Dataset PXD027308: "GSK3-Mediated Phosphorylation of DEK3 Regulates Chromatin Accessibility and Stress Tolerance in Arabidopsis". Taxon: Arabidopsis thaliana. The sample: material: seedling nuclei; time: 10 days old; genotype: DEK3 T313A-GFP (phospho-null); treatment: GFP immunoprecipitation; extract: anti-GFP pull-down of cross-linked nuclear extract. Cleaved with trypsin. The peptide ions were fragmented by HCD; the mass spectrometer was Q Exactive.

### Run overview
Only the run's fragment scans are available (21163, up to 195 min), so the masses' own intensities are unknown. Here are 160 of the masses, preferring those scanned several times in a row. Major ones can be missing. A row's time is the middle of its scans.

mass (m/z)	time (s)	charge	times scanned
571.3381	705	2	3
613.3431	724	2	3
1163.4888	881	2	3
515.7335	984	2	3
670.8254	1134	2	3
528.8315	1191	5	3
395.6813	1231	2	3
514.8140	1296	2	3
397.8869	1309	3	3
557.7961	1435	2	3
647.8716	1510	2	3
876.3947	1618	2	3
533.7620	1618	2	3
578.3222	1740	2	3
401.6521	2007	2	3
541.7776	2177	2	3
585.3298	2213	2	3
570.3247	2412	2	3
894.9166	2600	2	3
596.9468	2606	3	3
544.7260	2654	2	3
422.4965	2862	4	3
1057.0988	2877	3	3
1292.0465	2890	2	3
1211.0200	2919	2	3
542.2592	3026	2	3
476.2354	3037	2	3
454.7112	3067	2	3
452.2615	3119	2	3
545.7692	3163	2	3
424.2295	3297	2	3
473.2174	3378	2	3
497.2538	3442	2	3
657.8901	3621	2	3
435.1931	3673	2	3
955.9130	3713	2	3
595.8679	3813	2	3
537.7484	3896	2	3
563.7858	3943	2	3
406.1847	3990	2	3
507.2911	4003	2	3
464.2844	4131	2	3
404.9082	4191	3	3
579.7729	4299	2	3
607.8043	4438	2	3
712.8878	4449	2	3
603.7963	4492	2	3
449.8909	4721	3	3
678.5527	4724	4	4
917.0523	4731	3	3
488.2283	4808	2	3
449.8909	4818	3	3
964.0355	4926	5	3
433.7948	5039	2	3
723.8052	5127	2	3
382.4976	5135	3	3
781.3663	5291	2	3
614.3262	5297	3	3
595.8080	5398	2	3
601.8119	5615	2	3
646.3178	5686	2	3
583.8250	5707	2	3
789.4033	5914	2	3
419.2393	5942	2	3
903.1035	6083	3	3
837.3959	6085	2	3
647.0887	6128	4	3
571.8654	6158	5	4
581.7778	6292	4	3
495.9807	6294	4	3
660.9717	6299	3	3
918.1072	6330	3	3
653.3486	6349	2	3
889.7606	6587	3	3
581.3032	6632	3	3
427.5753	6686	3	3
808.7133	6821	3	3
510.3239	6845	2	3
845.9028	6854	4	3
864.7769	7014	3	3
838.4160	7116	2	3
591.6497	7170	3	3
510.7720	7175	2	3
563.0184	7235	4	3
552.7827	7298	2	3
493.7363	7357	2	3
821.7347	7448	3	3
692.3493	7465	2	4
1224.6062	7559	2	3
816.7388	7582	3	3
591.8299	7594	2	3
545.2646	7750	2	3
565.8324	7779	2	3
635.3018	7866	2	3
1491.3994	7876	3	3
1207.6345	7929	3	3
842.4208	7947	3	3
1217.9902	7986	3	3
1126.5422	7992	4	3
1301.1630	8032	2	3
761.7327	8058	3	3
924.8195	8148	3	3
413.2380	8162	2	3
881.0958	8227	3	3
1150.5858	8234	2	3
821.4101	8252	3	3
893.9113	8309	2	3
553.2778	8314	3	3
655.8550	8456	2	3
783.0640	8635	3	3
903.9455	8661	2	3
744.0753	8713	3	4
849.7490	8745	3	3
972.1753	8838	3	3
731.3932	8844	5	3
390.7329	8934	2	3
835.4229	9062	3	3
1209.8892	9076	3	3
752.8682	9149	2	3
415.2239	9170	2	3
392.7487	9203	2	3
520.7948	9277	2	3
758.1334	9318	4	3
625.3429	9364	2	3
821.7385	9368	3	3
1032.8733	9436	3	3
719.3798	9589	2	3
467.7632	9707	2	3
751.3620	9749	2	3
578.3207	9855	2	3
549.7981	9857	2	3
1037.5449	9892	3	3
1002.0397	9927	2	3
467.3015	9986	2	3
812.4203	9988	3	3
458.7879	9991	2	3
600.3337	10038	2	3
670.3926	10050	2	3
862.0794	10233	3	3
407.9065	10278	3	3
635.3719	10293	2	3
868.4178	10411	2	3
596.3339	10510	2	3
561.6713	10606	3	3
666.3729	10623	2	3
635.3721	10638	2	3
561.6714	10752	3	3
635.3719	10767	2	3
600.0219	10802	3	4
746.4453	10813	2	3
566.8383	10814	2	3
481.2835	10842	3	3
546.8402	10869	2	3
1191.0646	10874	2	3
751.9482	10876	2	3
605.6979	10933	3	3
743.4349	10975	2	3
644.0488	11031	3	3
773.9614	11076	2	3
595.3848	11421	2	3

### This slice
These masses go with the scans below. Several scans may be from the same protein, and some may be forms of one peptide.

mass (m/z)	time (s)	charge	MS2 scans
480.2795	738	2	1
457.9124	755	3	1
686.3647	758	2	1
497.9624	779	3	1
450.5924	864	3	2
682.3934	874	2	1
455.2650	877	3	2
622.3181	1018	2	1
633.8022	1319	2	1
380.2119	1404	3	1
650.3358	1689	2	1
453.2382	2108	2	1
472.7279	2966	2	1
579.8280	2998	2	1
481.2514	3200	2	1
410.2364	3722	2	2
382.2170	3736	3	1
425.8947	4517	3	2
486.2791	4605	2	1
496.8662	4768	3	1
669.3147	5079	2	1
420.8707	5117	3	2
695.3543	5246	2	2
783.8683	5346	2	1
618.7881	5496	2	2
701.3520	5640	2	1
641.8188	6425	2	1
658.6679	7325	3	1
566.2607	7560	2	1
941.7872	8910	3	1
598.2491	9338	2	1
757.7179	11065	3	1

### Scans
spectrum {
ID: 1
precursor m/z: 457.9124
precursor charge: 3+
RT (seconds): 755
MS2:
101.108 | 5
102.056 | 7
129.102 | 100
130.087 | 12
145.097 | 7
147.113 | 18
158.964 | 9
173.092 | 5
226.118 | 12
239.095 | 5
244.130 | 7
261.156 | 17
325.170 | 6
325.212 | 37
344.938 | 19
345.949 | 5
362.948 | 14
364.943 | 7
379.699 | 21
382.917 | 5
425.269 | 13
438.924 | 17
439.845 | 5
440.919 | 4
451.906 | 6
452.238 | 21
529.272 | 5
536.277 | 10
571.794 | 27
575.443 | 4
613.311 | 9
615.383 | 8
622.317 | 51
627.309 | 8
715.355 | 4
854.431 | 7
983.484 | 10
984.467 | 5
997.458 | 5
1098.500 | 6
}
Explained peaks:
147.113	y1 +K
261.156	y2 +N
536.277	y9^2+
571.794	y10^2+ +A
622.317	y11^2+ +T
613.311	b11^2+
129.102	y1-H2O
130.087	y1-NH3
244.130	y2-NH3
854.431	y7-NH3
983.484	y8-NH3
101.108	a1
451.906	precursor-H2O^3+
452.238	precursor-NH3^3+
102.056	imm. E
Candidates, best first:
- KTAAERPVEENK 99%
From: Histone H2B.1 (At1g07790, Q9LQQ4)

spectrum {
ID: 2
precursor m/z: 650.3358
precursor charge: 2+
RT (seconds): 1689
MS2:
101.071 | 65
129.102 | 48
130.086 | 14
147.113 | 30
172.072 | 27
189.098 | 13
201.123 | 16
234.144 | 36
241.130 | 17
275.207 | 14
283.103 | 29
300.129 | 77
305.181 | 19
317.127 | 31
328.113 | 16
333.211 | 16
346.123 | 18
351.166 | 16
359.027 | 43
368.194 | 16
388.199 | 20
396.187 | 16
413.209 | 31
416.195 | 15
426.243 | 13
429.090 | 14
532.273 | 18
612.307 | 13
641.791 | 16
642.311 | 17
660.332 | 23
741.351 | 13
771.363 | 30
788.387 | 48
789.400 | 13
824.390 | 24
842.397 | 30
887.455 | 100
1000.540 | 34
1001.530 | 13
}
Explained peaks:
147.113	y1 +K
532.273	y4 +QQE
660.332	y5 +Q
788.387	y6 +Q
887.455	y7 +V
1000.540	y8 +I
172.072	b2 +GN
300.129	b3 +Q
413.209	b4 +I
129.102	y1-H2O
130.086	y1-NH3
771.363	y6-NH3
283.103	b3-NH3
396.187	b4-NH3
101.071	imm. Q
Candidates, best first:
- GNQIVQQQQEK 99%
From: Trihelix transcription factor ASIL1 (ASIL1, Q9SYG2)

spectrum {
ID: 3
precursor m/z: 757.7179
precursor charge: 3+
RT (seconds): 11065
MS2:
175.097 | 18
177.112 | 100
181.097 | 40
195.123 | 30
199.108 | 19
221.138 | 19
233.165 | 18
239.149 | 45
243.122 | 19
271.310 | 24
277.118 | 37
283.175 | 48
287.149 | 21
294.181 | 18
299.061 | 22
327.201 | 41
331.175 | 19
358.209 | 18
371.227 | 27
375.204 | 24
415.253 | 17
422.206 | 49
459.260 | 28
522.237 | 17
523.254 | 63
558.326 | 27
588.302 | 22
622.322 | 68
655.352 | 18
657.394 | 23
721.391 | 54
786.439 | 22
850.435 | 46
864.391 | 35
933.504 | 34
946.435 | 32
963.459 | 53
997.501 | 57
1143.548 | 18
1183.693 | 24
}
Explained peaks:
422.206	y4
523.254	y5 +T
622.322	y6 +V
721.391	y7 +V
850.435	y8 +E
997.501	y9 +F
375.204	b3 +LFN
522.237	b4 +M[+15.9949]
864.391	b7 +IND
963.459	b8 +V
358.209	y4-CH4SO
558.326	y6-CH4SO
657.394	y7-CH4SO
786.439	y8-CH4SO
933.504	y9-CH4SO
946.435	b8-NH3
1143.548	b10-H2O
233.165	a2
181.097	internal PT-H2O
199.108	internal PT
277.118	internal FE
459.260	internal PTIF
588.302	internal PTIFE
Candidates, best first:
- LFNM[+15.9949]INDVPTIFEVVTGM[+15.9949]AK 99%
From: PHD finger protein ALFIN-LIKE 3 (AL3, Q9M2B4)

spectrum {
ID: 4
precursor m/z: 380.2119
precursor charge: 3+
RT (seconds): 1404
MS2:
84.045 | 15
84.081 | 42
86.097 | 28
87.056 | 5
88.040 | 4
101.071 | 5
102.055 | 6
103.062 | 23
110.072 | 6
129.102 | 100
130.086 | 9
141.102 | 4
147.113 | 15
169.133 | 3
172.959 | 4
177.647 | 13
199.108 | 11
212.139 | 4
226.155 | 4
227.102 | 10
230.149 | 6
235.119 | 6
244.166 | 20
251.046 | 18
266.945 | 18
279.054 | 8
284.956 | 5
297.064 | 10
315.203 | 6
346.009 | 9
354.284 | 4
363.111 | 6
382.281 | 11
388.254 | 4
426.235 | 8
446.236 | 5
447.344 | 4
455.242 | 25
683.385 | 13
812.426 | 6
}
Explained peaks:
147.113	y1 +K
388.254	y3 +LQ
683.385	y6 +TGH
812.426	y7 +E
455.242	y8^2+ +P
230.149	b2 +TK
129.102	y1-H2O
130.086	y1-NH3
446.236	y8-H2O^2+
212.139	b2-H2O
84.045	imm. E-H2O
84.081	imm. K-NH3
86.097	imm. L/I
101.071	imm. Q
102.055	imm. E
110.072	imm. H
Candidates, best first:
- TKPETGHLQK 99%
From: Large ribosomal subunit protein uL3c (RPL3A, Q9SKX4)

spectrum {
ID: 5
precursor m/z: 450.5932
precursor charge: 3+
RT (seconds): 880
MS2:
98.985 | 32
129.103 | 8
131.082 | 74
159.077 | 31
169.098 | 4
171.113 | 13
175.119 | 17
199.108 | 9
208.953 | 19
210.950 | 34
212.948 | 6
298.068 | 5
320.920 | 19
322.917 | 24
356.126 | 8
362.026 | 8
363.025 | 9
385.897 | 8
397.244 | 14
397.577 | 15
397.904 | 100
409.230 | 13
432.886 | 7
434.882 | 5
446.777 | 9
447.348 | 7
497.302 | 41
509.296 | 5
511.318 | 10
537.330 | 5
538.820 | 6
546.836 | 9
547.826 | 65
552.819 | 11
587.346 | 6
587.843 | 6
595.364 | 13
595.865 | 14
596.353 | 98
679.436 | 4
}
Explained peaks:
175.119	y1 +R
409.230	y3 +PH
537.330	y4 +K
679.436	y5 +K[+14.0157]
446.777	y8^2+ +GGV
497.302	y9^2+ +T
547.826	y10^2+ +T
596.353	y11^2+ +P
397.904	y11^3+
159.077	b2 +SA
538.820	y10-H2O^2+
587.346	y11-H2O^2+
587.843	y11-NH3^2+
131.082	a2
169.098	internal AP
171.113	internal PT-CO
199.108	internal PT
Candidates, best first:
- SAPTTGGVK[+14.0157]KPHR 85%
- SAPTTGGVKK[+14.0157]PHR 5%
From: Histone H3.3 (HTR4, P59169) (or a close relative)

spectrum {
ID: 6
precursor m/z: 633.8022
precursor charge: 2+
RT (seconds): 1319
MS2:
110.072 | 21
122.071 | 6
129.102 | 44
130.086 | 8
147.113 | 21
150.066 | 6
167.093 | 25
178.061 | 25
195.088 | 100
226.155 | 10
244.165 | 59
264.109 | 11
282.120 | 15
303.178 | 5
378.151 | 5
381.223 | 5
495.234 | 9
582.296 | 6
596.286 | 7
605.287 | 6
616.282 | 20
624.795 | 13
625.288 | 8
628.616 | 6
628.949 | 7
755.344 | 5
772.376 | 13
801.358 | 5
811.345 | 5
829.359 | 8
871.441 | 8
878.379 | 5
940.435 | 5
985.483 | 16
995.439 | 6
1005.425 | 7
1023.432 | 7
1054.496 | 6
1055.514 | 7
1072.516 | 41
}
Explained peaks:
147.113	y1 +K
244.165	y2 +P
381.223	y3 +H
582.296	y5 +NS
772.376	y6 +W[+3.9949]
871.441	y7 +V
985.483	y8 +N
1072.516	y9 +S
605.287	y10^2+ +H
195.088	b2 +GH
282.120	b3 +S
495.234	b5 +NV
1023.432	b9
129.102	y1-H2O
130.086	y1-NH3
226.155	y2-H2O
755.344	y6-NH3
1054.496	y9-H2O
596.286	y10-H2O^2+
264.109	b3-H2O
378.151	b4-H2O
1005.425	b9-H2O
167.093	a2
995.439	a9
624.795	precursor-H2O^2+
625.288	precursor-NH3^2+
110.072	imm. H
Candidates, best first:
- GHSNVW[+3.9949]NSHPK 90%
From: Small ribosomal subunit protein uS14z/uS14y/uS14x (RPS29A, Q680P8)

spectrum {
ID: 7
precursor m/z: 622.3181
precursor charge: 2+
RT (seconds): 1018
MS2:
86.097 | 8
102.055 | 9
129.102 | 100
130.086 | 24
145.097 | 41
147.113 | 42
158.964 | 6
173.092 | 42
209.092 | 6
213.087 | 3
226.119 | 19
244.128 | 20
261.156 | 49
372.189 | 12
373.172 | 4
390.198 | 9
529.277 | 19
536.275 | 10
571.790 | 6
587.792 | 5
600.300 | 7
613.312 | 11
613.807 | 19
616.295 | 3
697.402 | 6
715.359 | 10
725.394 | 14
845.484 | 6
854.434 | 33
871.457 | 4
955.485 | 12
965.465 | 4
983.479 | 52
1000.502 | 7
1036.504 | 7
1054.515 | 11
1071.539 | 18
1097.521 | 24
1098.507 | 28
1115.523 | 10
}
Against scan 1, the neutral mass is about 128.09 Da lighter. The peaks in common include scan 1's y1, y2, y9^2+ and y10^2+.
Explained peaks:
147.113	y1 +K
261.156	y2 +N
390.198	y3 +E
715.359	y6 +PVE
871.457	y7 +R
1000.502	y8 +E
1071.539	y9 +A
536.275	y9^2+
571.790	y10^2+ +A
173.092	b2 +TA
244.128	b3 +A
373.172	b4 +E
529.277	b5 +R
725.394	b7 +PV
854.434	b8 +E
983.479	b9 +E
1097.521	b10 +N
129.102	y1-H2O
130.086	y1-NH3
372.189	y3-H2O
600.300	y5-H2O
1054.515	y9-NH3
226.119	b3-H2O
965.465	b9-H2O
145.097	a2
697.402	a7
955.485	a9
613.312	precursor-H2O^2+
613.807	precursor-NH3^2+
102.055	imm. E
Candidates, best first:
- TAAERPVEENK 99%
From: Histone H2B.1 (At1g07790, Q9LQQ4)

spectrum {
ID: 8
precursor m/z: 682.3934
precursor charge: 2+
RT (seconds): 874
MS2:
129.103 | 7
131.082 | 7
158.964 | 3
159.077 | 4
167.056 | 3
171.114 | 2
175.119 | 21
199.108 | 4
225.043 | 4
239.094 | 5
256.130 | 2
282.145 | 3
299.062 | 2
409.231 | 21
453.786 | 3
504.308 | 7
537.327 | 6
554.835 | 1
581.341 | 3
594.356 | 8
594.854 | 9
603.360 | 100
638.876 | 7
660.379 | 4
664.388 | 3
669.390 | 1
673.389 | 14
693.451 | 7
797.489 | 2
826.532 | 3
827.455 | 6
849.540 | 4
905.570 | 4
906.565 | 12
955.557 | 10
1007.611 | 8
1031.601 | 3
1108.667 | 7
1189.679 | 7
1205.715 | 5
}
Relative to scan 5, this peptide measures about 14.01 Da heavier. Shared peaks include that scan's b2, y1, y3 and y4. Moved by the same mass, divided by the ion's charge: that scan's y5 to 693.451, y8^2+ to 453.786, y9^2+ to 504.308, y10^2+ to 554.835, y11^2+ to 603.360.
Explained peaks:
175.119	y1 +R
409.231	y3 +PH
537.327	y4 +K
693.451	y5 +K[+28.0313]
849.540	y7 +GV
906.565	y8 +G
453.786	y8^2+
1007.611	y9 +T
504.308	y9^2+
1108.667	y10 +T
554.835	y10^2+
1205.715	y11 +P
603.360	y11^2+
638.876	y12^2+ +A
159.077	b2 +SA
256.130	b3 +P
827.455	b9
955.557	b10 +K
1189.679	b12 +PH
594.356	y11-H2O^2+
594.854	y11-NH3^2+
131.082	a2
673.389	precursor-H2O^2+
171.114	internal PT-CO
199.108	internal PT
Candidates, best first:
- SAPTTGGVK[+28.0313]KPHR 90%
From: Histone H3.3 (HTR4, P59169) (or a close relative)

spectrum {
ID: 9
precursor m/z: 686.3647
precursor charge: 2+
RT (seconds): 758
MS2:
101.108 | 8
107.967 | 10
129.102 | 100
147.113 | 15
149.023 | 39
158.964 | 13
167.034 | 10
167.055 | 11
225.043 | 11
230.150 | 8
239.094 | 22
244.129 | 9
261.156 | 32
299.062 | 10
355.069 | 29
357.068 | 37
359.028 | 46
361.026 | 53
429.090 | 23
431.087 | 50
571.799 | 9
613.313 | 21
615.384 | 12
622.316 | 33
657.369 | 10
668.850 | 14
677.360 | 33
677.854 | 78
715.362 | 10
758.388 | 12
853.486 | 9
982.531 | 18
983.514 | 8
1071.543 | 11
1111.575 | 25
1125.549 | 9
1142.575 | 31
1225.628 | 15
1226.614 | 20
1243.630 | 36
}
Same neutral mass as scan 1, at another charge and at about the same time. The peaks in common include scan 1's b11^2+, y1, y2, y10^2+ and y11^2+.
Explained peaks:
147.113	y1 +K
261.156	y2 +N
715.362	y6
1071.543	y9 +AER
1142.575	y10 +A
571.799	y10^2+
1243.630	y11 +T
622.316	y11^2+
230.150	b2 +KT
657.369	b6
853.486	b8 +PV
982.531	b9 +E
1111.575	b10 +E
1225.628	b11 +N
613.313	b11^2+
129.102	y1-H2O
244.129	y2-NH3
1125.549	y10-NH3
101.108	a1
677.360	precursor-H2O^2+
677.854	precursor-NH3^2+
Candidates, best first:
- KTAAERPVEENK 99%
From: Histone H2B.1 (At1g07790, Q9LQQ4)

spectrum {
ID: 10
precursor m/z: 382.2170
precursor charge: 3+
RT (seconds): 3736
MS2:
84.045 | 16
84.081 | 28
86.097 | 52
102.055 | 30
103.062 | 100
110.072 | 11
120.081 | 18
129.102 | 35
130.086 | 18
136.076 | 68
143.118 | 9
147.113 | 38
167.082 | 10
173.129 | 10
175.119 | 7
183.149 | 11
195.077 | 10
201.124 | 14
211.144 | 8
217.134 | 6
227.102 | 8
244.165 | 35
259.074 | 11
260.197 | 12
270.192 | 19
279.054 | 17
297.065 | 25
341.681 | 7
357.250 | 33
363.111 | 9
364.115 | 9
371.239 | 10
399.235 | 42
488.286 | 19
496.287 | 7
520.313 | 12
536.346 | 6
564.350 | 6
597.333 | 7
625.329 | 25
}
Explained peaks:
147.113	y1 +K
260.197	y2 +L
357.250	y3 +P
520.313	y4 +Y
270.192	b2 +RL
399.235	b3 +E
496.287	b4 +P
625.329	b5 +E
129.102	y1-H2O
130.086	y1-NH3
371.239	a3
597.333	a5
183.149	internal PL-CO
211.144	internal PL
227.102	internal EP
84.045	imm. E-H2O
84.081	imm. K-NH3
86.097	imm. L/I
102.055	imm. E
136.076	imm. Y
Candidates, best first:
- RLEPEYPLK 99%
From: BAG family molecular chaperone regulator 7 (BAG7, Q9LVA0)

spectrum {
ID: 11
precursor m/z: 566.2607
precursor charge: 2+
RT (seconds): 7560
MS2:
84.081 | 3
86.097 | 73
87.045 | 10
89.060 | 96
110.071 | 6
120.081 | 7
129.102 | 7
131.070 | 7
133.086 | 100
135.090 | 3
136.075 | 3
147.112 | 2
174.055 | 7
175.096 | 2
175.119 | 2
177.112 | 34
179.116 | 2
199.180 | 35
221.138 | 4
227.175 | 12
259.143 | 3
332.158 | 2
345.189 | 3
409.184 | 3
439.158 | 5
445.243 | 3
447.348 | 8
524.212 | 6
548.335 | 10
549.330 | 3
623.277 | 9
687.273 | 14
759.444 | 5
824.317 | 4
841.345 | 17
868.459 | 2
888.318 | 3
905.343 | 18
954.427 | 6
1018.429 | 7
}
Explained peaks:
175.119	y1 +R
409.184	y3 +M[+15.9949]S
524.212	y4 +D
687.273	y5 +Y
905.343	y6 +W[+31.9898]
1018.429	y7 +L
227.175	b2 +IL
445.243	b3 +W[+31.9898]
345.189	y3-CH4SO
623.277	y5-CH4SO
841.345	y6-CH4SO
888.318	y6-NH3
954.427	y7-CH4SO
199.180	a2
86.097	imm. L/I
136.075	imm. Y
Candidates, best first:
- ILW[+31.9898]YDM[+15.9949]SR 90%
From: Protein RISC-INTERACTING CLEARING 3'-5' EXORIBONUCLEASE 1 (RICE1, Q9SF21)

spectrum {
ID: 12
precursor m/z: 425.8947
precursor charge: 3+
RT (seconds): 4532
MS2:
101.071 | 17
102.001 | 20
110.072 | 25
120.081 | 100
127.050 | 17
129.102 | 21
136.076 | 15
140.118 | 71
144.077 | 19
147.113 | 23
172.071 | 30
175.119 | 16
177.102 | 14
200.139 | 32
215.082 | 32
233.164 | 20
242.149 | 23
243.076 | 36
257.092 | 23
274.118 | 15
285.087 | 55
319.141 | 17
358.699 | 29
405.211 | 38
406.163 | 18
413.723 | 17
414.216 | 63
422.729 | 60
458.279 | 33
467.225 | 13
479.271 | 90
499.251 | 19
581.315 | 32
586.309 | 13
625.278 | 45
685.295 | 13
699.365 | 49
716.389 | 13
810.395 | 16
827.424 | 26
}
Explained peaks: no ion series assigned
Candidates, best first: unidentified

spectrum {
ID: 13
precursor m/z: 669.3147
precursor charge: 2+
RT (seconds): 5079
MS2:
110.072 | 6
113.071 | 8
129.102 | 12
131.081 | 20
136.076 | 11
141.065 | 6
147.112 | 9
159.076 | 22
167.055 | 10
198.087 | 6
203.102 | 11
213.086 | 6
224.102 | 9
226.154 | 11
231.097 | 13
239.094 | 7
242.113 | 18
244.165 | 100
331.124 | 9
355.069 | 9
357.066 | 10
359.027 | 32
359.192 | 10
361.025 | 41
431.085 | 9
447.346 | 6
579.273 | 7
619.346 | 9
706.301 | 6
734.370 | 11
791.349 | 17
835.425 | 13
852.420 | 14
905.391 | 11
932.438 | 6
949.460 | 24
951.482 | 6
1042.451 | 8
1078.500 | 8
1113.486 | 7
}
Explained peaks:
147.112	y1 +K
244.165	y2 +P
359.192	y3 +D
619.346	y5 +LF
734.370	y6 +D
835.425	y7 +T
949.460	y8 +N
1078.500	y9 +E
159.076	b2 +GT
129.102	y1-H2O
226.154	y2-H2O
932.438	y8-NH3
141.065	b2-H2O
242.113	b3-H2O
131.081	a2
203.102	internal TT
213.086	internal DP
231.097	internal TE
Candidates, best first:
- GTTENTDLFDPK 99%
From: BTB/POZ domain-containing protein POB1 (POB1, Q9FPW6)
Looks chimeric with: ASGDYAIVIAHNPDSDTTR, 3+, precursor 668.32. Ions: b4 331.124, y5 579.273, y7 791.349, y8 905.391, y9 1042.451, y10 1113.486

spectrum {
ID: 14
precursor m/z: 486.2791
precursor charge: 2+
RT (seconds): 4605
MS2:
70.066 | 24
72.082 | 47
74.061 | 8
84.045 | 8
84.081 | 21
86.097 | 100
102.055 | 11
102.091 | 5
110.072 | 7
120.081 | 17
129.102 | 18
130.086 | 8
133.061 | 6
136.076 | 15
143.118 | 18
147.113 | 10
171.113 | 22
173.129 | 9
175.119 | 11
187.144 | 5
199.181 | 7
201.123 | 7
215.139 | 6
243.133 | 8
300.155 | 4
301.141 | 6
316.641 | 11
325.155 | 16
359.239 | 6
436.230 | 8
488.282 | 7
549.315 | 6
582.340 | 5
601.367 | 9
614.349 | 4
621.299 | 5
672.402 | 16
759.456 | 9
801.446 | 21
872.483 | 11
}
Explained peaks:
175.119	y1 +R
359.239	y3 +LA
488.282	y4 +E
601.367	y5 +L
672.402	y6 +A
801.446	y7 +E
872.483	y8 +A
171.113	b2 +VA
300.155	b3 +E
143.118	a2
215.139	internal LE-CO
243.133	internal LE
72.082	imm. V
84.045	imm. E-H2O
86.097	imm. L/I
102.055	imm. E
Candidates, best first:
- VAEALELAR 99%
From: hypothetical protein (AXX17_At3g04040, A0A178V8E6)

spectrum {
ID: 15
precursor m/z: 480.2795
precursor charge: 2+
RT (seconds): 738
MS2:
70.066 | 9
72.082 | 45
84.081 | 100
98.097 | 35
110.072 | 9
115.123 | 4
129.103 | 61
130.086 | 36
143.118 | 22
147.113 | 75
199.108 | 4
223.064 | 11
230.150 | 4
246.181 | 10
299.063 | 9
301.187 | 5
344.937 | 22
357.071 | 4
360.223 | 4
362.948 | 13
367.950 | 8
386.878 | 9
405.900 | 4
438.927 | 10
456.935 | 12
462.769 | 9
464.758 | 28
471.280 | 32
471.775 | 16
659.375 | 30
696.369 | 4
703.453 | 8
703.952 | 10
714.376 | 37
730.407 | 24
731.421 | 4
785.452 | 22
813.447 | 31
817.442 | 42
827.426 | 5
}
Explained peaks:
147.113	y1 +K
246.181	y2 +V
360.223	y4 +GG
659.375	y7 +PTT
730.407	y8 +A
817.442	y9 +S
230.150	b2 +K[+14.0157]S
301.187	b3 +A
714.376	b8
813.447	b9 +V
129.103	y1-H2O
130.086	y1-NH3
696.369	b8-H2O
115.123	a1
785.452	a9
471.280	precursor-H2O^2+
199.108	internal PT
70.066	imm. P
72.082	imm. V
84.081	imm. K-NH3
Candidates, best first:
- K[+14.0157]SAPTTGGVK 90%
From: Histone H3.3 (HTR4, P59169) (or a close relative)

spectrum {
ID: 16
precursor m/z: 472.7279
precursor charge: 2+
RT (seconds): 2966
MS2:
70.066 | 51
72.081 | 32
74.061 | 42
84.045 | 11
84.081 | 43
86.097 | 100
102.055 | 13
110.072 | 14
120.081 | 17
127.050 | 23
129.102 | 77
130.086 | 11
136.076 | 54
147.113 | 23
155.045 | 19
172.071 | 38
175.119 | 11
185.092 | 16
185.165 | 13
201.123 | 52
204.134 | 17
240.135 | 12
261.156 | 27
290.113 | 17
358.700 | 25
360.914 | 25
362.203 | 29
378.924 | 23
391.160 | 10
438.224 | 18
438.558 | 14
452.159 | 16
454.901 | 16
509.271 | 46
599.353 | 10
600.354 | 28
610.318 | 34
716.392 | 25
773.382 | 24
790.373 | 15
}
Explained peaks:
147.113	y1 +K
204.134	y2 +G
261.156	y3 +G
362.203	y4 +T
509.271	y5 +F
610.318	y6 +T
773.382	y7 +Y
172.071	b2 +GN
129.102	y1-H2O
130.086	y1-NH3
155.045	b2-NH3
74.061	imm. T
84.081	imm. K-NH3
120.081	imm. F
136.076	imm. Y
Candidates, best first:
- GNYTFTGGK 99%
From: BTB/POZ domain-containing protein POB1 (POB1, Q9FPW6) (or a close relative)

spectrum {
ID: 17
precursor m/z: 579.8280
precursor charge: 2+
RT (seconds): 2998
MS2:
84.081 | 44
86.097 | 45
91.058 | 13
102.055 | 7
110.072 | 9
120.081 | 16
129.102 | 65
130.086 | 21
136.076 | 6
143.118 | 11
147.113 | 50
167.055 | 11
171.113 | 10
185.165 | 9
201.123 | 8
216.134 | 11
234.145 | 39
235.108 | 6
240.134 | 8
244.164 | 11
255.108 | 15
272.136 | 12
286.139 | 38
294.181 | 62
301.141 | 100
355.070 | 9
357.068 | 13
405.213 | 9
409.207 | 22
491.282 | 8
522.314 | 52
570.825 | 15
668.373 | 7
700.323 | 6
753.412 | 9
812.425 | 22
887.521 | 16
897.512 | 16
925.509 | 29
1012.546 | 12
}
Explained peaks:
147.113	y1 +K
234.145	y2 +S
491.282	y5 +SGL
887.521	y9
522.314	y10^2+ +R
272.136	b2 +DR
668.373	b6
812.425	b8 +SG
925.509	b9 +L
1012.546	b10 +S
129.102	y1-H2O
130.086	y1-NH3
216.134	y2-H2O
255.108	b2-NH3
897.512	a9
570.825	precursor-H2O^2+
143.118	internal GL-CO
171.113	internal GL
201.123	internal TV
84.081	imm. K-NH3
86.097	imm. L/I
Candidates, best first:
- DRPTVVSGLSK 99%
From: Regulator of chromosome condensation (RCC1) family protein (At1g19880, F4HQZ1)

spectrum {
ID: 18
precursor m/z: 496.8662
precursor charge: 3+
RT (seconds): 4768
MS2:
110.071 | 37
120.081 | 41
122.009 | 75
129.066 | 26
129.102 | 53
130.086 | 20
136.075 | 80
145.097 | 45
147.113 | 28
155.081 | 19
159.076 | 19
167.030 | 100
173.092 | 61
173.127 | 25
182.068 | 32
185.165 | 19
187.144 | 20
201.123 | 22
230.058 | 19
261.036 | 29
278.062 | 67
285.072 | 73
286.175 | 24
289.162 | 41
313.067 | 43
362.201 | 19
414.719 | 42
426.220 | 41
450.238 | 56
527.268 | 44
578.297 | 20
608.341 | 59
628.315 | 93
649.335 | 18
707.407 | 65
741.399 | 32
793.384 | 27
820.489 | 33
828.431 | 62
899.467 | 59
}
Explained peaks:
289.162	y3 +GGR
426.220	y4 +H
527.268	y5 +T
628.315	y6 +T
741.399	y7 +L
828.431	y8 +S
414.719	y8^2+
899.467	y9 +A
450.238	y9^2+
278.062	b2 +C[+45.9877]Q
362.201	y7-H2O^2+
261.036	b2-NH3
122.009	a1
159.076	internal AS
173.127	internal SL-CO
201.123	internal SL
285.072	internal C[+45.9877]Y-CO
313.067	internal C[+45.9877]Y
110.071	imm. H
136.075	imm. Y
Candidates, best first:
- C[+45.9877]QC[+45.9877]YASLTTHGGR 90%
From: Gibberellin-regulated protein 1 (GASA1, P46689)

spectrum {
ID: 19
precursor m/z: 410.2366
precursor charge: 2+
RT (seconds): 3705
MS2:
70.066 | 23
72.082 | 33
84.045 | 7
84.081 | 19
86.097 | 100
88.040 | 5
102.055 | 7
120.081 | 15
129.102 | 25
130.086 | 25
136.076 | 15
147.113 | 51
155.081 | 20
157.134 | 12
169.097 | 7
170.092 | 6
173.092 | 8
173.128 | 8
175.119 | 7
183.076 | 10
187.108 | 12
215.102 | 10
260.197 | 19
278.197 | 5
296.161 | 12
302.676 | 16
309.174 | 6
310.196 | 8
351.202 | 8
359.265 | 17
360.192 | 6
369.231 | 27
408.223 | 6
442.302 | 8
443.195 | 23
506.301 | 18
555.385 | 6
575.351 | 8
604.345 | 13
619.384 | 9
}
Explained peaks:
147.113	y1 +K
260.197	y2 +L
359.265	y3 +V
506.301	y4 +M[+15.9949]
619.384	y5 +L
310.196	y5^2+
129.102	y1-H2O
130.086	y1-NH3
442.302	y4-CH4SO
555.385	y5-CH4SO
278.197	y5-CH4SO^2+
183.076	b2-H2O
296.161	b3-H2O
443.195	b4-H2O
102.055	a1
173.092	a2
72.082	imm. V
84.045	imm. E-H2O
84.081	imm. K-NH3
86.097	imm. L/I
Candidates, best first:
- EALM[+15.9949]VLK 95%
From: hypothetical protein (At2g18050, A0A178VX64) (or a close relative)

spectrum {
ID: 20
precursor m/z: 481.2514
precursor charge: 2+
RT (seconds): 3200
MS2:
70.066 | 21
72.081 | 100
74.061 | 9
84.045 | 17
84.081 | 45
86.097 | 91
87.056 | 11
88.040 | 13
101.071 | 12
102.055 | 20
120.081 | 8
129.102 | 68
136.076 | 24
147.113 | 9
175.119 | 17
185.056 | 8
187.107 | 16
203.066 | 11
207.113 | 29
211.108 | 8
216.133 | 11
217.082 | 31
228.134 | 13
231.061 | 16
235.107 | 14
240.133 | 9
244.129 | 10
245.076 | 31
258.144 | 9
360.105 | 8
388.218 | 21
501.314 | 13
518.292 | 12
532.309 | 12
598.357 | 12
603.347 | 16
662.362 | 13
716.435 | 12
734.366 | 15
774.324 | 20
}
Explained peaks:
175.119	y1 +R
518.292	y4 +LTE
734.366	y6 +TD
228.134	b2 +LN
211.108	b2-NH3
74.061	imm. T
84.045	imm. E-H2O
86.097	imm. L/I
87.056	imm. N
88.040	imm. D
102.055	imm. E
Candidates, best first:
- LNTDLTER 90%
From: Structural maintenance of chromosomes protein 3 (SMC3, Q56YN8)

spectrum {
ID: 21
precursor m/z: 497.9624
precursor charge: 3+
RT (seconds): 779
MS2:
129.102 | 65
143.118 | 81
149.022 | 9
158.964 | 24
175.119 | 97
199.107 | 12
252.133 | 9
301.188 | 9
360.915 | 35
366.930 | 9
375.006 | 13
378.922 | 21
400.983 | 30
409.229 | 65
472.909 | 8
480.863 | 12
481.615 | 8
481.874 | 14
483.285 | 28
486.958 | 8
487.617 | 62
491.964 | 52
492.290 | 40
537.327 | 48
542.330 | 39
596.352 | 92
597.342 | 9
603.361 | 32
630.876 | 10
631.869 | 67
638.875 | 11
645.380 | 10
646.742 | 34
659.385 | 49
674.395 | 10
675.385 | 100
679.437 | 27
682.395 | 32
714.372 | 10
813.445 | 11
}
Explained peaks:
175.119	y1 +R
409.229	y3 +PH
537.327	y4 +K
603.361	y11^2+
638.875	y12^2+ +A
682.395	y13^2+ +S
542.330	b11^2+
659.385	b13^2+ +PH
199.107	b2-NH3
491.964	precursor-H2O^3+
492.290	precursor-NH3^3+
Candidates, best first:
- KSAPTTGGVK[+28.0313]KPHR 35%
From: Histone H3.3 (HTR4, P59169) (or a close relative), if the peptide is right

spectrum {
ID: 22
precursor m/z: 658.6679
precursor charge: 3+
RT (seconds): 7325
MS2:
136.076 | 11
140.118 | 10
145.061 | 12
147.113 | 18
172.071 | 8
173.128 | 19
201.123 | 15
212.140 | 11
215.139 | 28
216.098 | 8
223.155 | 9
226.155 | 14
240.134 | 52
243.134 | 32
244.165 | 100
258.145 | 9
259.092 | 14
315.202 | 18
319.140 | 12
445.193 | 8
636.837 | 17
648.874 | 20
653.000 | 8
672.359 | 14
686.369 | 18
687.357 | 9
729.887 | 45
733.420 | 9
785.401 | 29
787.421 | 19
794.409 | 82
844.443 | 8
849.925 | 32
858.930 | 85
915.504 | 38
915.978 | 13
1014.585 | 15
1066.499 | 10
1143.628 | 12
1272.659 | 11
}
Explained peaks:
147.113	y1 +K
244.165	y2 +P
315.202	y3 +A
787.421	y7
1014.585	y9 +VK
1143.628	y10 +E
1272.659	y11 +E
636.837	y11^2+
686.369	y12^2+ +V
729.887	y13^2+ +S
794.409	y14^2+ +E
858.930	y15^2+ +E
145.061	b2 +GS
258.145	b3 +L
226.155	y2-H2O
785.401	y14-H2O^2+
849.925	y15-H2O^2+
240.134	b3-H2O
173.128	internal SL-CO
201.123	internal SL
215.139	internal TL
243.134	internal LE
259.092	internal EE
445.193	internal EESV
Candidates, best first:
- GSLEESVEEVKEETLAPK 99%
From: Regulator of chromosome condensation (RCC1) family protein (At1g19880, F4HQZ1)

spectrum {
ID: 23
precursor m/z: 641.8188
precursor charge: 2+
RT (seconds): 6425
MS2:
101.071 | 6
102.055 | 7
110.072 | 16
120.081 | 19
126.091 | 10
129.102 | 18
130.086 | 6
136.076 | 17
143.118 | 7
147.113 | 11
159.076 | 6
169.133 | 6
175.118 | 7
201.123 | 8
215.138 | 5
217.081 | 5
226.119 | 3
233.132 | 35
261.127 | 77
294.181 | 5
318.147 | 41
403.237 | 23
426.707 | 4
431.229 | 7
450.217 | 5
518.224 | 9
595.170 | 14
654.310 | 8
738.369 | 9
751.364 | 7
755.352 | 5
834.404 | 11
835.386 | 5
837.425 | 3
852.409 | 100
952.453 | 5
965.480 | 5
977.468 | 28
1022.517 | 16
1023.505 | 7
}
Explained peaks:
147.113	y1 +K
450.217	y4 +DST
654.310	y6 +GF
755.352	y7 +T
852.409	y8 +P
426.707	y8^2+
965.480	y9 +I
1022.517	y10 +G
261.127	b2 +M[+15.9949]L
318.147	b3 +G
431.229	b4 +I
129.102	y1-H2O
130.086	y1-NH3
834.404	y8-H2O
835.386	y8-NH3
233.132	a2
403.237	a4
159.076	internal TG
518.224	internal PTGFD
120.081	imm. F
Candidates, best first:
- M[+15.9949]LGIPTGFDSTK 99%
From: hypothetical protein (AT9943_LOCUS22411, A0A7G2FIW1)

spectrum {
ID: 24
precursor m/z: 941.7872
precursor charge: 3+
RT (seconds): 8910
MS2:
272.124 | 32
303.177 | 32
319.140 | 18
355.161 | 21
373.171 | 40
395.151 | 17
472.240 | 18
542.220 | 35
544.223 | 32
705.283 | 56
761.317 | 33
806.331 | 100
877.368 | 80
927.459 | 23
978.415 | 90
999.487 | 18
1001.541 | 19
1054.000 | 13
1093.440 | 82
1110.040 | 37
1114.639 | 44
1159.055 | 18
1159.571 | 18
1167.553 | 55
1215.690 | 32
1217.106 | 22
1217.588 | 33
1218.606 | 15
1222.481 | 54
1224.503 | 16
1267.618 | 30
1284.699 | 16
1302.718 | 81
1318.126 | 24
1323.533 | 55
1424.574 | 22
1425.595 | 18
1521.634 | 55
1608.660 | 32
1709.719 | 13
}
Explained peaks: no ion series assigned
Candidates, best first: unknown

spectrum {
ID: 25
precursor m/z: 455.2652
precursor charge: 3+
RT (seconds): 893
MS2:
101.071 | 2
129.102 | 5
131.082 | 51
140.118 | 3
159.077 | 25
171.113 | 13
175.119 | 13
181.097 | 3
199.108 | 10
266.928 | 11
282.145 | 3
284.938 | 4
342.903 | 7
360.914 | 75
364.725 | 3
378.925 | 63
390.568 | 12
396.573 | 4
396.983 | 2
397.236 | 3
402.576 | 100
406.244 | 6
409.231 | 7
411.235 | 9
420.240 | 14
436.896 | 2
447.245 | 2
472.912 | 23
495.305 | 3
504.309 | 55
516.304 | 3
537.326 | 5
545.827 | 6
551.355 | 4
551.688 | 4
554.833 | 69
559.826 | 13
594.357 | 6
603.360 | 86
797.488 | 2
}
Same neutral mass as scan 8, in a different charge state and at about the same time. Recurring here: scan 8's b2, y1, y3, y4, y9^2+, y10^2+ and y11^2+.
Explained peaks:
175.119	y1 +R
409.231	y3 +PH
537.326	y4 +K
504.309	y9^2+
554.833	y10^2+ +T
603.360	y11^2+ +P
402.576	y11^3+
159.077	b2 +SA
495.305	y9-H2O^2+
545.827	y10-H2O^2+
594.357	y11-H2O^2+
131.082	a2
171.113	internal PT-CO
181.097	internal PT-H2O
199.108	internal PT
Candidates, best first:
- SAPTTGGVK[+28.0313]KPHR 80%
From: Histone H3.3 (HTR4, P59169) (or a close relative), if the peptide is right

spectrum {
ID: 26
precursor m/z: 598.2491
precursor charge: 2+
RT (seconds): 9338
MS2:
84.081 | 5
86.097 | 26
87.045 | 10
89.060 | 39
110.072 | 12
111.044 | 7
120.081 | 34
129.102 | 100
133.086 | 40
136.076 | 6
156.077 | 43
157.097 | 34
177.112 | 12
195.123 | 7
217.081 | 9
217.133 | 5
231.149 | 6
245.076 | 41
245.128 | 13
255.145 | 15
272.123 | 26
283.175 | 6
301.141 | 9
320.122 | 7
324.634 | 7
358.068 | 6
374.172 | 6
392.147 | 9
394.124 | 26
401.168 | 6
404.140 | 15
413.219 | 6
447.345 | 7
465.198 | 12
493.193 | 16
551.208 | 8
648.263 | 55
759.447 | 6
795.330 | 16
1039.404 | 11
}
Explained peaks:
156.077	y1 +H
255.145	y2 +V
404.140	y3 +C[+45.9877]
551.208	y4 +F
648.263	y5 +P
324.634	y5^2+
795.330	y6 +F
1039.404	y8 +DE
157.097	b2 +GV
272.123	b3 +D
401.168	b4 +E
129.102	a2
217.081	internal DE-CO
217.133	internal FP-CO
245.076	internal DE
245.128	internal FP
374.172	internal EFP
392.147	internal DEF
394.124	internal PFC[+45.9877]
493.193	internal PFC[+45.9877]V
110.072	imm. H
120.081	imm. F
Candidates, best first:
- GVDEFPFC[+45.9877]VH 90%
From: Large ribosomal subunit protein uL16z (RPL10A, Q93VT9) (or a close relative)

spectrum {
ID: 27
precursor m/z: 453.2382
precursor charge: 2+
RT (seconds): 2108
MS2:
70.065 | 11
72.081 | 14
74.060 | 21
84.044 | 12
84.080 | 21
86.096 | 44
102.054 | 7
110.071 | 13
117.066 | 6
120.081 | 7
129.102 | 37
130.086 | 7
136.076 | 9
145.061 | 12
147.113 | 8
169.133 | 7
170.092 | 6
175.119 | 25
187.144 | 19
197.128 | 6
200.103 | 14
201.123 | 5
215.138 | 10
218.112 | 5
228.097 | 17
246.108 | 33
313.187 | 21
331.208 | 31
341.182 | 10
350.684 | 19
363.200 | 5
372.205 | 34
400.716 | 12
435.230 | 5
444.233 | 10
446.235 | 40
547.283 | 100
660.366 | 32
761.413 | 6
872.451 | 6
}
Explained peaks:
175.119	y1 +R
363.200	y3 +ST
547.283	y5 +SP
660.366	y6 +I
246.108	b3 +SSA
400.716	y8-H2O^2+
228.097	b3-H2O
341.182	b4-H2O
218.112	a3
444.233	precursor-H2O^2+
201.123	internal IS
70.065	imm. P
74.060	imm. T
86.096	imm. L/I
Candidates, best first:
- SSAISPSTR 95%
From: Ribosome-recycling factor, chloroplastic (RRF, Q9M1X0)

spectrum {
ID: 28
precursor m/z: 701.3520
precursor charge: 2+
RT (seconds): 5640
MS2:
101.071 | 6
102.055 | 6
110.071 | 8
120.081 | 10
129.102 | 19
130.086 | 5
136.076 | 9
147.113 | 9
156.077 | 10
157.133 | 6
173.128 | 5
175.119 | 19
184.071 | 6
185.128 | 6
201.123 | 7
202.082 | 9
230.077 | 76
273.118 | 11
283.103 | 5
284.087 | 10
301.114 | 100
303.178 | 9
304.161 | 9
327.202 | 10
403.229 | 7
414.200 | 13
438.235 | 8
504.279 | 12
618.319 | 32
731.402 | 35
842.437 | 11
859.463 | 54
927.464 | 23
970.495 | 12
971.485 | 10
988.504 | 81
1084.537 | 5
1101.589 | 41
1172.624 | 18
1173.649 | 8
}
Explained peaks:
175.119	y1 +R
304.161	y2 +E
403.229	y3 +V
504.279	y4 +T
618.319	y5 +N
731.402	y6 +L
859.463	y7 +Q
988.504	y8 +E
1101.589	y9 +L
1172.624	y10 +A
230.077	b2 +ND
301.114	b3 +A
414.200	b4 +L
842.437	y7-NH3
970.495	y8-H2O
971.485	y8-NH3
283.103	b3-H2O
284.087	b3-NH3
202.082	a2
273.118	a3
157.133	internal AL-CO
173.128	internal TV-CO
185.128	internal AL
201.123	internal TV
101.071	imm. Q
102.055	imm. E
Candidates, best first:
- NDALEQLNTVER 99%
From: Structural maintenance of chromosomes protein 3 (SMC3, Q56YN8)

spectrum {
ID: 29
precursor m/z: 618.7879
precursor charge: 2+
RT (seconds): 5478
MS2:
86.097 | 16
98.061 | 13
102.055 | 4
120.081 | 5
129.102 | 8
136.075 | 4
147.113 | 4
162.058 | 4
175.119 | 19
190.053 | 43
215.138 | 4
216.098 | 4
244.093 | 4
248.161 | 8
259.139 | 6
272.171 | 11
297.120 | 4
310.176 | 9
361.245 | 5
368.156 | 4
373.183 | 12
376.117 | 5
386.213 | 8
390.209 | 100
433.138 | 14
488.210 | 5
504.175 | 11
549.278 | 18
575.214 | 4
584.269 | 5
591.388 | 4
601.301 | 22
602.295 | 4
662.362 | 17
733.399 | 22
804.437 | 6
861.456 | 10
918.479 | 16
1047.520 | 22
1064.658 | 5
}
Explained peaks:
175.119	y1 +R
272.171	y2 +P
386.213	y3 +N
549.278	y4 +Y
662.362	y5 +L
733.399	y6 +A
804.437	y7 +A
861.456	y8 +G
918.479	y9 +G
1047.520	y10 +E
190.053	b1 +[+42.0106]-M[+15.9949]
376.117	b3 +EG
433.138	b4 +G
504.175	b5 +A
575.214	b6 +A
162.058	a1
244.093	internal EGG
86.097	imm. L/I
102.055	imm. E
136.075	imm. Y
Candidates, best first:
- [+42.0106]-M[+15.9949]EGGAALYNPR 99%
From: PHD finger protein ALFIN-LIKE 3 (AL3, Q9M2B4)

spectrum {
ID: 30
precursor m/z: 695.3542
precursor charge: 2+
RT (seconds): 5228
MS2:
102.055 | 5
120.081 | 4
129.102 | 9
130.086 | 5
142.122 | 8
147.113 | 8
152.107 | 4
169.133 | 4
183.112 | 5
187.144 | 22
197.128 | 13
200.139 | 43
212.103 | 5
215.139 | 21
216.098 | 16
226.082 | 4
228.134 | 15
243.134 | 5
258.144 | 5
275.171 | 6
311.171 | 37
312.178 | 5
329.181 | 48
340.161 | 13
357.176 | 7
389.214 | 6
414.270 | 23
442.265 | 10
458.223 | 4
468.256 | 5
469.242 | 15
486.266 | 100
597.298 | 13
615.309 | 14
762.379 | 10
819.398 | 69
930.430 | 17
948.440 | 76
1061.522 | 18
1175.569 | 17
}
Explained peaks:
147.113	y1 +K
275.171	y2 +Q
389.214	y3 +N
486.266	y4 +P
615.309	y5 +E
762.379	y6 +F
819.398	y7 +G
948.440	y8 +E
1061.522	y9 +I
1175.569	y10 +N
215.139	b2 +LT
329.181	b3 +N
442.265	b4 +I
129.102	y1-H2O
130.086	y1-NH3
258.144	y2-NH3
468.256	y4-H2O
469.242	y4-NH3
597.298	y5-H2O
930.430	y8-H2O
197.128	b2-H2O
311.171	b3-H2O
187.144	a2
414.270	a4
200.139	internal NI-CO
212.103	internal PN
216.098	internal TN
228.134	internal NI
243.134	internal IE
340.161	internal PNQ
357.176	internal NIE
458.223	internal TNIE
102.055	imm. E
120.081	imm. F
Candidates, best first:
- LTNIEGFEPNQK 99%
From: Large ribosomal subunit protein uL3c (RPL3A, Q9SKX4)

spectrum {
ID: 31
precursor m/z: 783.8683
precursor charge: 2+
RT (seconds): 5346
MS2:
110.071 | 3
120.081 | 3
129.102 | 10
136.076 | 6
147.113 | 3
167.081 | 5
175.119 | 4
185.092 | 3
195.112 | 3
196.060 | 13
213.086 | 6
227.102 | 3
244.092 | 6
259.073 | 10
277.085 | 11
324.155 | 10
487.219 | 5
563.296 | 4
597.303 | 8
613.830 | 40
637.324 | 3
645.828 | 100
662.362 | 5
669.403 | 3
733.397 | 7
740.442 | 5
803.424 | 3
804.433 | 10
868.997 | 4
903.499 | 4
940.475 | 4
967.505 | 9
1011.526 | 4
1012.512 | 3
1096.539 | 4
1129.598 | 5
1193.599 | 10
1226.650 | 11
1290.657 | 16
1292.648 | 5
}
Explained peaks:
175.119	y1 +R
563.296	y4 +M[+15.9949]IQ
662.362	y5 +V
733.397	y6 +A
804.433	y7 +A
967.505	y8 +Y
1096.539	y9 +E
1193.599	y10 +P
597.303	y10^2+
1290.657	y11 +P
645.828	y11^2+
277.085	b2 +EM[+15.9949]
669.403	y6-CH4SO
740.442	y7-CH4SO
903.499	y8-CH4SO
1129.598	y10-CH4SO
1226.650	y11-CH4SO
613.830	y11-CH4SO^2+
637.324	y11-NH3^2+
213.086	b2-CH4SO
259.073	b2-H2O
195.112	internal PP
227.102	internal PE
324.155	internal PPE
487.219	internal PPEY
136.076	imm. Y
Candidates, best first:
- EM[+15.9949]PPEYAAVM[+15.9949]IQR 99%
From: BAG family molecular chaperone regulator 7 (BAG7, Q9LVA0)

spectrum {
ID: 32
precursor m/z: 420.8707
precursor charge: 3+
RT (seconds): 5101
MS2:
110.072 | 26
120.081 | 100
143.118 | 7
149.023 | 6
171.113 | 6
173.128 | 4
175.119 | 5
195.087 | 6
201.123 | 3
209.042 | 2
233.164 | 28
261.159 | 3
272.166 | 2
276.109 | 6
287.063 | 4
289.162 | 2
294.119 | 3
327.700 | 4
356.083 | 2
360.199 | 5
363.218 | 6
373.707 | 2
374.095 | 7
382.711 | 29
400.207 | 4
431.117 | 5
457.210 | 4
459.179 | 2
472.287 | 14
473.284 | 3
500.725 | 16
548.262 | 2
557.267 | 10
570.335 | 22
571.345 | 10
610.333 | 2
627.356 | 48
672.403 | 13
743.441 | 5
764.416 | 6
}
Explained peaks:
175.119	y1 +R
289.162	y2 +N
360.199	y3 +A
473.284	y4 +L
570.335	y5 +P
627.356	y6 +G
764.416	y7 +H
382.711	y7^2+
457.210	y8^2+ +C[+45.9877]
500.725	y9^2+ +S
557.267	y10^2+ +L
261.159	b2 +FL
610.333	y6-NH3
548.262	y10-H2O^2+
233.164	a2
173.128	internal LS-CO
195.087	internal HG
201.123	internal LS
287.063	internal C[+45.9877]H
356.083	internal SC[+45.9877]H-H2O
374.095	internal SC[+45.9877]H
431.117	internal SC[+45.9877]HG
110.072	imm. H
120.081	imm. F
Candidates, best first:
- FLSC[+45.9877]HGPLANR 90%
From: Large ribosomal subunit protein uL16z (RPL10A, Q93VT9) (or a close relative)

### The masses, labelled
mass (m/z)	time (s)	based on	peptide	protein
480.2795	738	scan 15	K[+14.0157]SAPTTGGVK	HTR4 (or a close relative)
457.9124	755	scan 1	KTAAERPVEENK	At1g07790
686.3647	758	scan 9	KTAAERPVEENK	At1g07790
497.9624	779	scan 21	KSAPTTGGVK[+28.0313]KPHR (only a guess)	HTR4 (or a close relative), if the peptide is right
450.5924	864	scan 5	SAPTTGGVK[+14.0157]KPHR (site uncertain)	HTR4 (or a close relative)
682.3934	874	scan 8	SAPTTGGVK[+28.0313]KPHR	HTR4 (or a close relative)
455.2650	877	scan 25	SAPTTGGVK[+28.0313]KPHR (uncertain)	HTR4 (or a close relative), if the peptide is right
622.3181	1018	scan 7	TAAERPVEENK	At1g07790
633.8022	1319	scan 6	GHSNVW[+3.9949]NSHPK	RPS29A
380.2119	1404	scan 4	TKPETGHLQK	RPL3A
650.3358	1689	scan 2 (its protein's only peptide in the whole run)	GNQIVQQQQEK	ASIL1 (rests on one peptide)
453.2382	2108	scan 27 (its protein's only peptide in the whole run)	SSAISPSTR	RRF (rests on one peptide)
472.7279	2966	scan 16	GNYTFTGGK	POB1 (or a close relative)
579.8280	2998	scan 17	DRPTVVSGLSK	Regulator of chromosome condensation (RCC1) family protein (F4HQZ1)
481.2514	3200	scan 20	LNTDLTER	SMC3
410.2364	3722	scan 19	EALM[+15.9949]VLK	hypothetical protein (A0A178VX64) (or a close relative)
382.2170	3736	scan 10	RLEPEYPLK	BAG7
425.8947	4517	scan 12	no label	-
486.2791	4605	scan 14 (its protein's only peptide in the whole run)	VAEALELAR	hypothetical protein (A0A178V8E6) (rests on one peptide)
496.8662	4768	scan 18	C[+45.9877]QC[+45.9877]YASLTTHGGR	GASA1
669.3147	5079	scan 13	GTTENTDLFDPK	POB1
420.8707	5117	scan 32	FLSC[+45.9877]HGPLANR	RPL10A (or a close relative)
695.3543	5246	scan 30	LTNIEGFEPNQK	RPL3A
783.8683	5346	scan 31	EM[+15.9949]PPEYAAVM[+15.9949]IQR	BAG7
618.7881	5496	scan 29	[+42.0106]-M[+15.9949]EGGAALYNPR	AL3
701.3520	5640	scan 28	NDALEQLNTVER	SMC3
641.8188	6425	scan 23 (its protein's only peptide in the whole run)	M[+15.9949]LGIPTGFDSTK	hypothetical protein (A0A7G2FIW1) (rests on one peptide)
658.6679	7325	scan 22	GSLEESVEEVKEETLAPK	Regulator of chromosome condensation (RCC1) family protein (F4HQZ1)
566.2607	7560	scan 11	ILW[+31.9898]YDM[+15.9949]SR	RICE1
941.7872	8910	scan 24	no label	-
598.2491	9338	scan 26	GVDEFPFC[+45.9877]VH	RPL10A (or a close relative)
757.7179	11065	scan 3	LFNM[+15.9949]INDVPTIFEVVTGM[+15.9949]AK	AL3

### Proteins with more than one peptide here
- Scans 1, 7 and 9: 2 peptides of Histone H2B.1 (At1g07790, Q9LQQ4). These scans cover residues 13-24 of its 148 residues.
- Scans 3 and 29: 2 peptides of PHD finger protein ALFIN-LIKE 3 (AL3, Q9M2B4). These scans cover residues 1-11 and 124-143 of its 250 residues.
- Scans 4 and 30: 2 peptides of Large ribosomal subunit protein uL3c (RPL3A, Q9SKX4). These scans cover residues 116-125 and 139-150 of its 271 residues.
- Scans 5, 8 and 15: 2 peptides of Histone H3.3 (HTR4, P59169). These scans cover residues 28-41 of its 136 residues. Each could also come from a close relative. Scans 21 and 25 may belong here too.
- Scans 10 and 31: 2 peptides of BAG family molecular chaperone regulator 7 (BAG7, Q9LVA0). These scans cover residues 82-90 and 300-312 of its 446 residues.
- Scans 13 and 16: 2 peptides of BTB/POZ domain-containing protein POB1 (POB1, Q9FPW6). These scans cover residues 3-14 and 511-519 of its 561 residues. 1 of the peptides could also come from a close relative.
- Scans 17 and 22: 2 peptides of Regulator of chromosome condensation (RCC1) family protein (At1g19880, F4HQZ1). These scans cover residues 99-109 and 425-442 of its 538 residues.
- Scans 20 and 28: 2 peptides of Structural maintenance of chromosomes protein 3 (SMC3, Q56YN8). These scans cover residues 324-335 and 423-430 of its 1204 residues.
- Scans 26 and 32: 2 peptides of Large ribosomal subunit protein uL16z (RPL10A, Q93VT9). These scans cover residues 42-51 and 199-209 of its 220 residues. Each could also come from a close relative.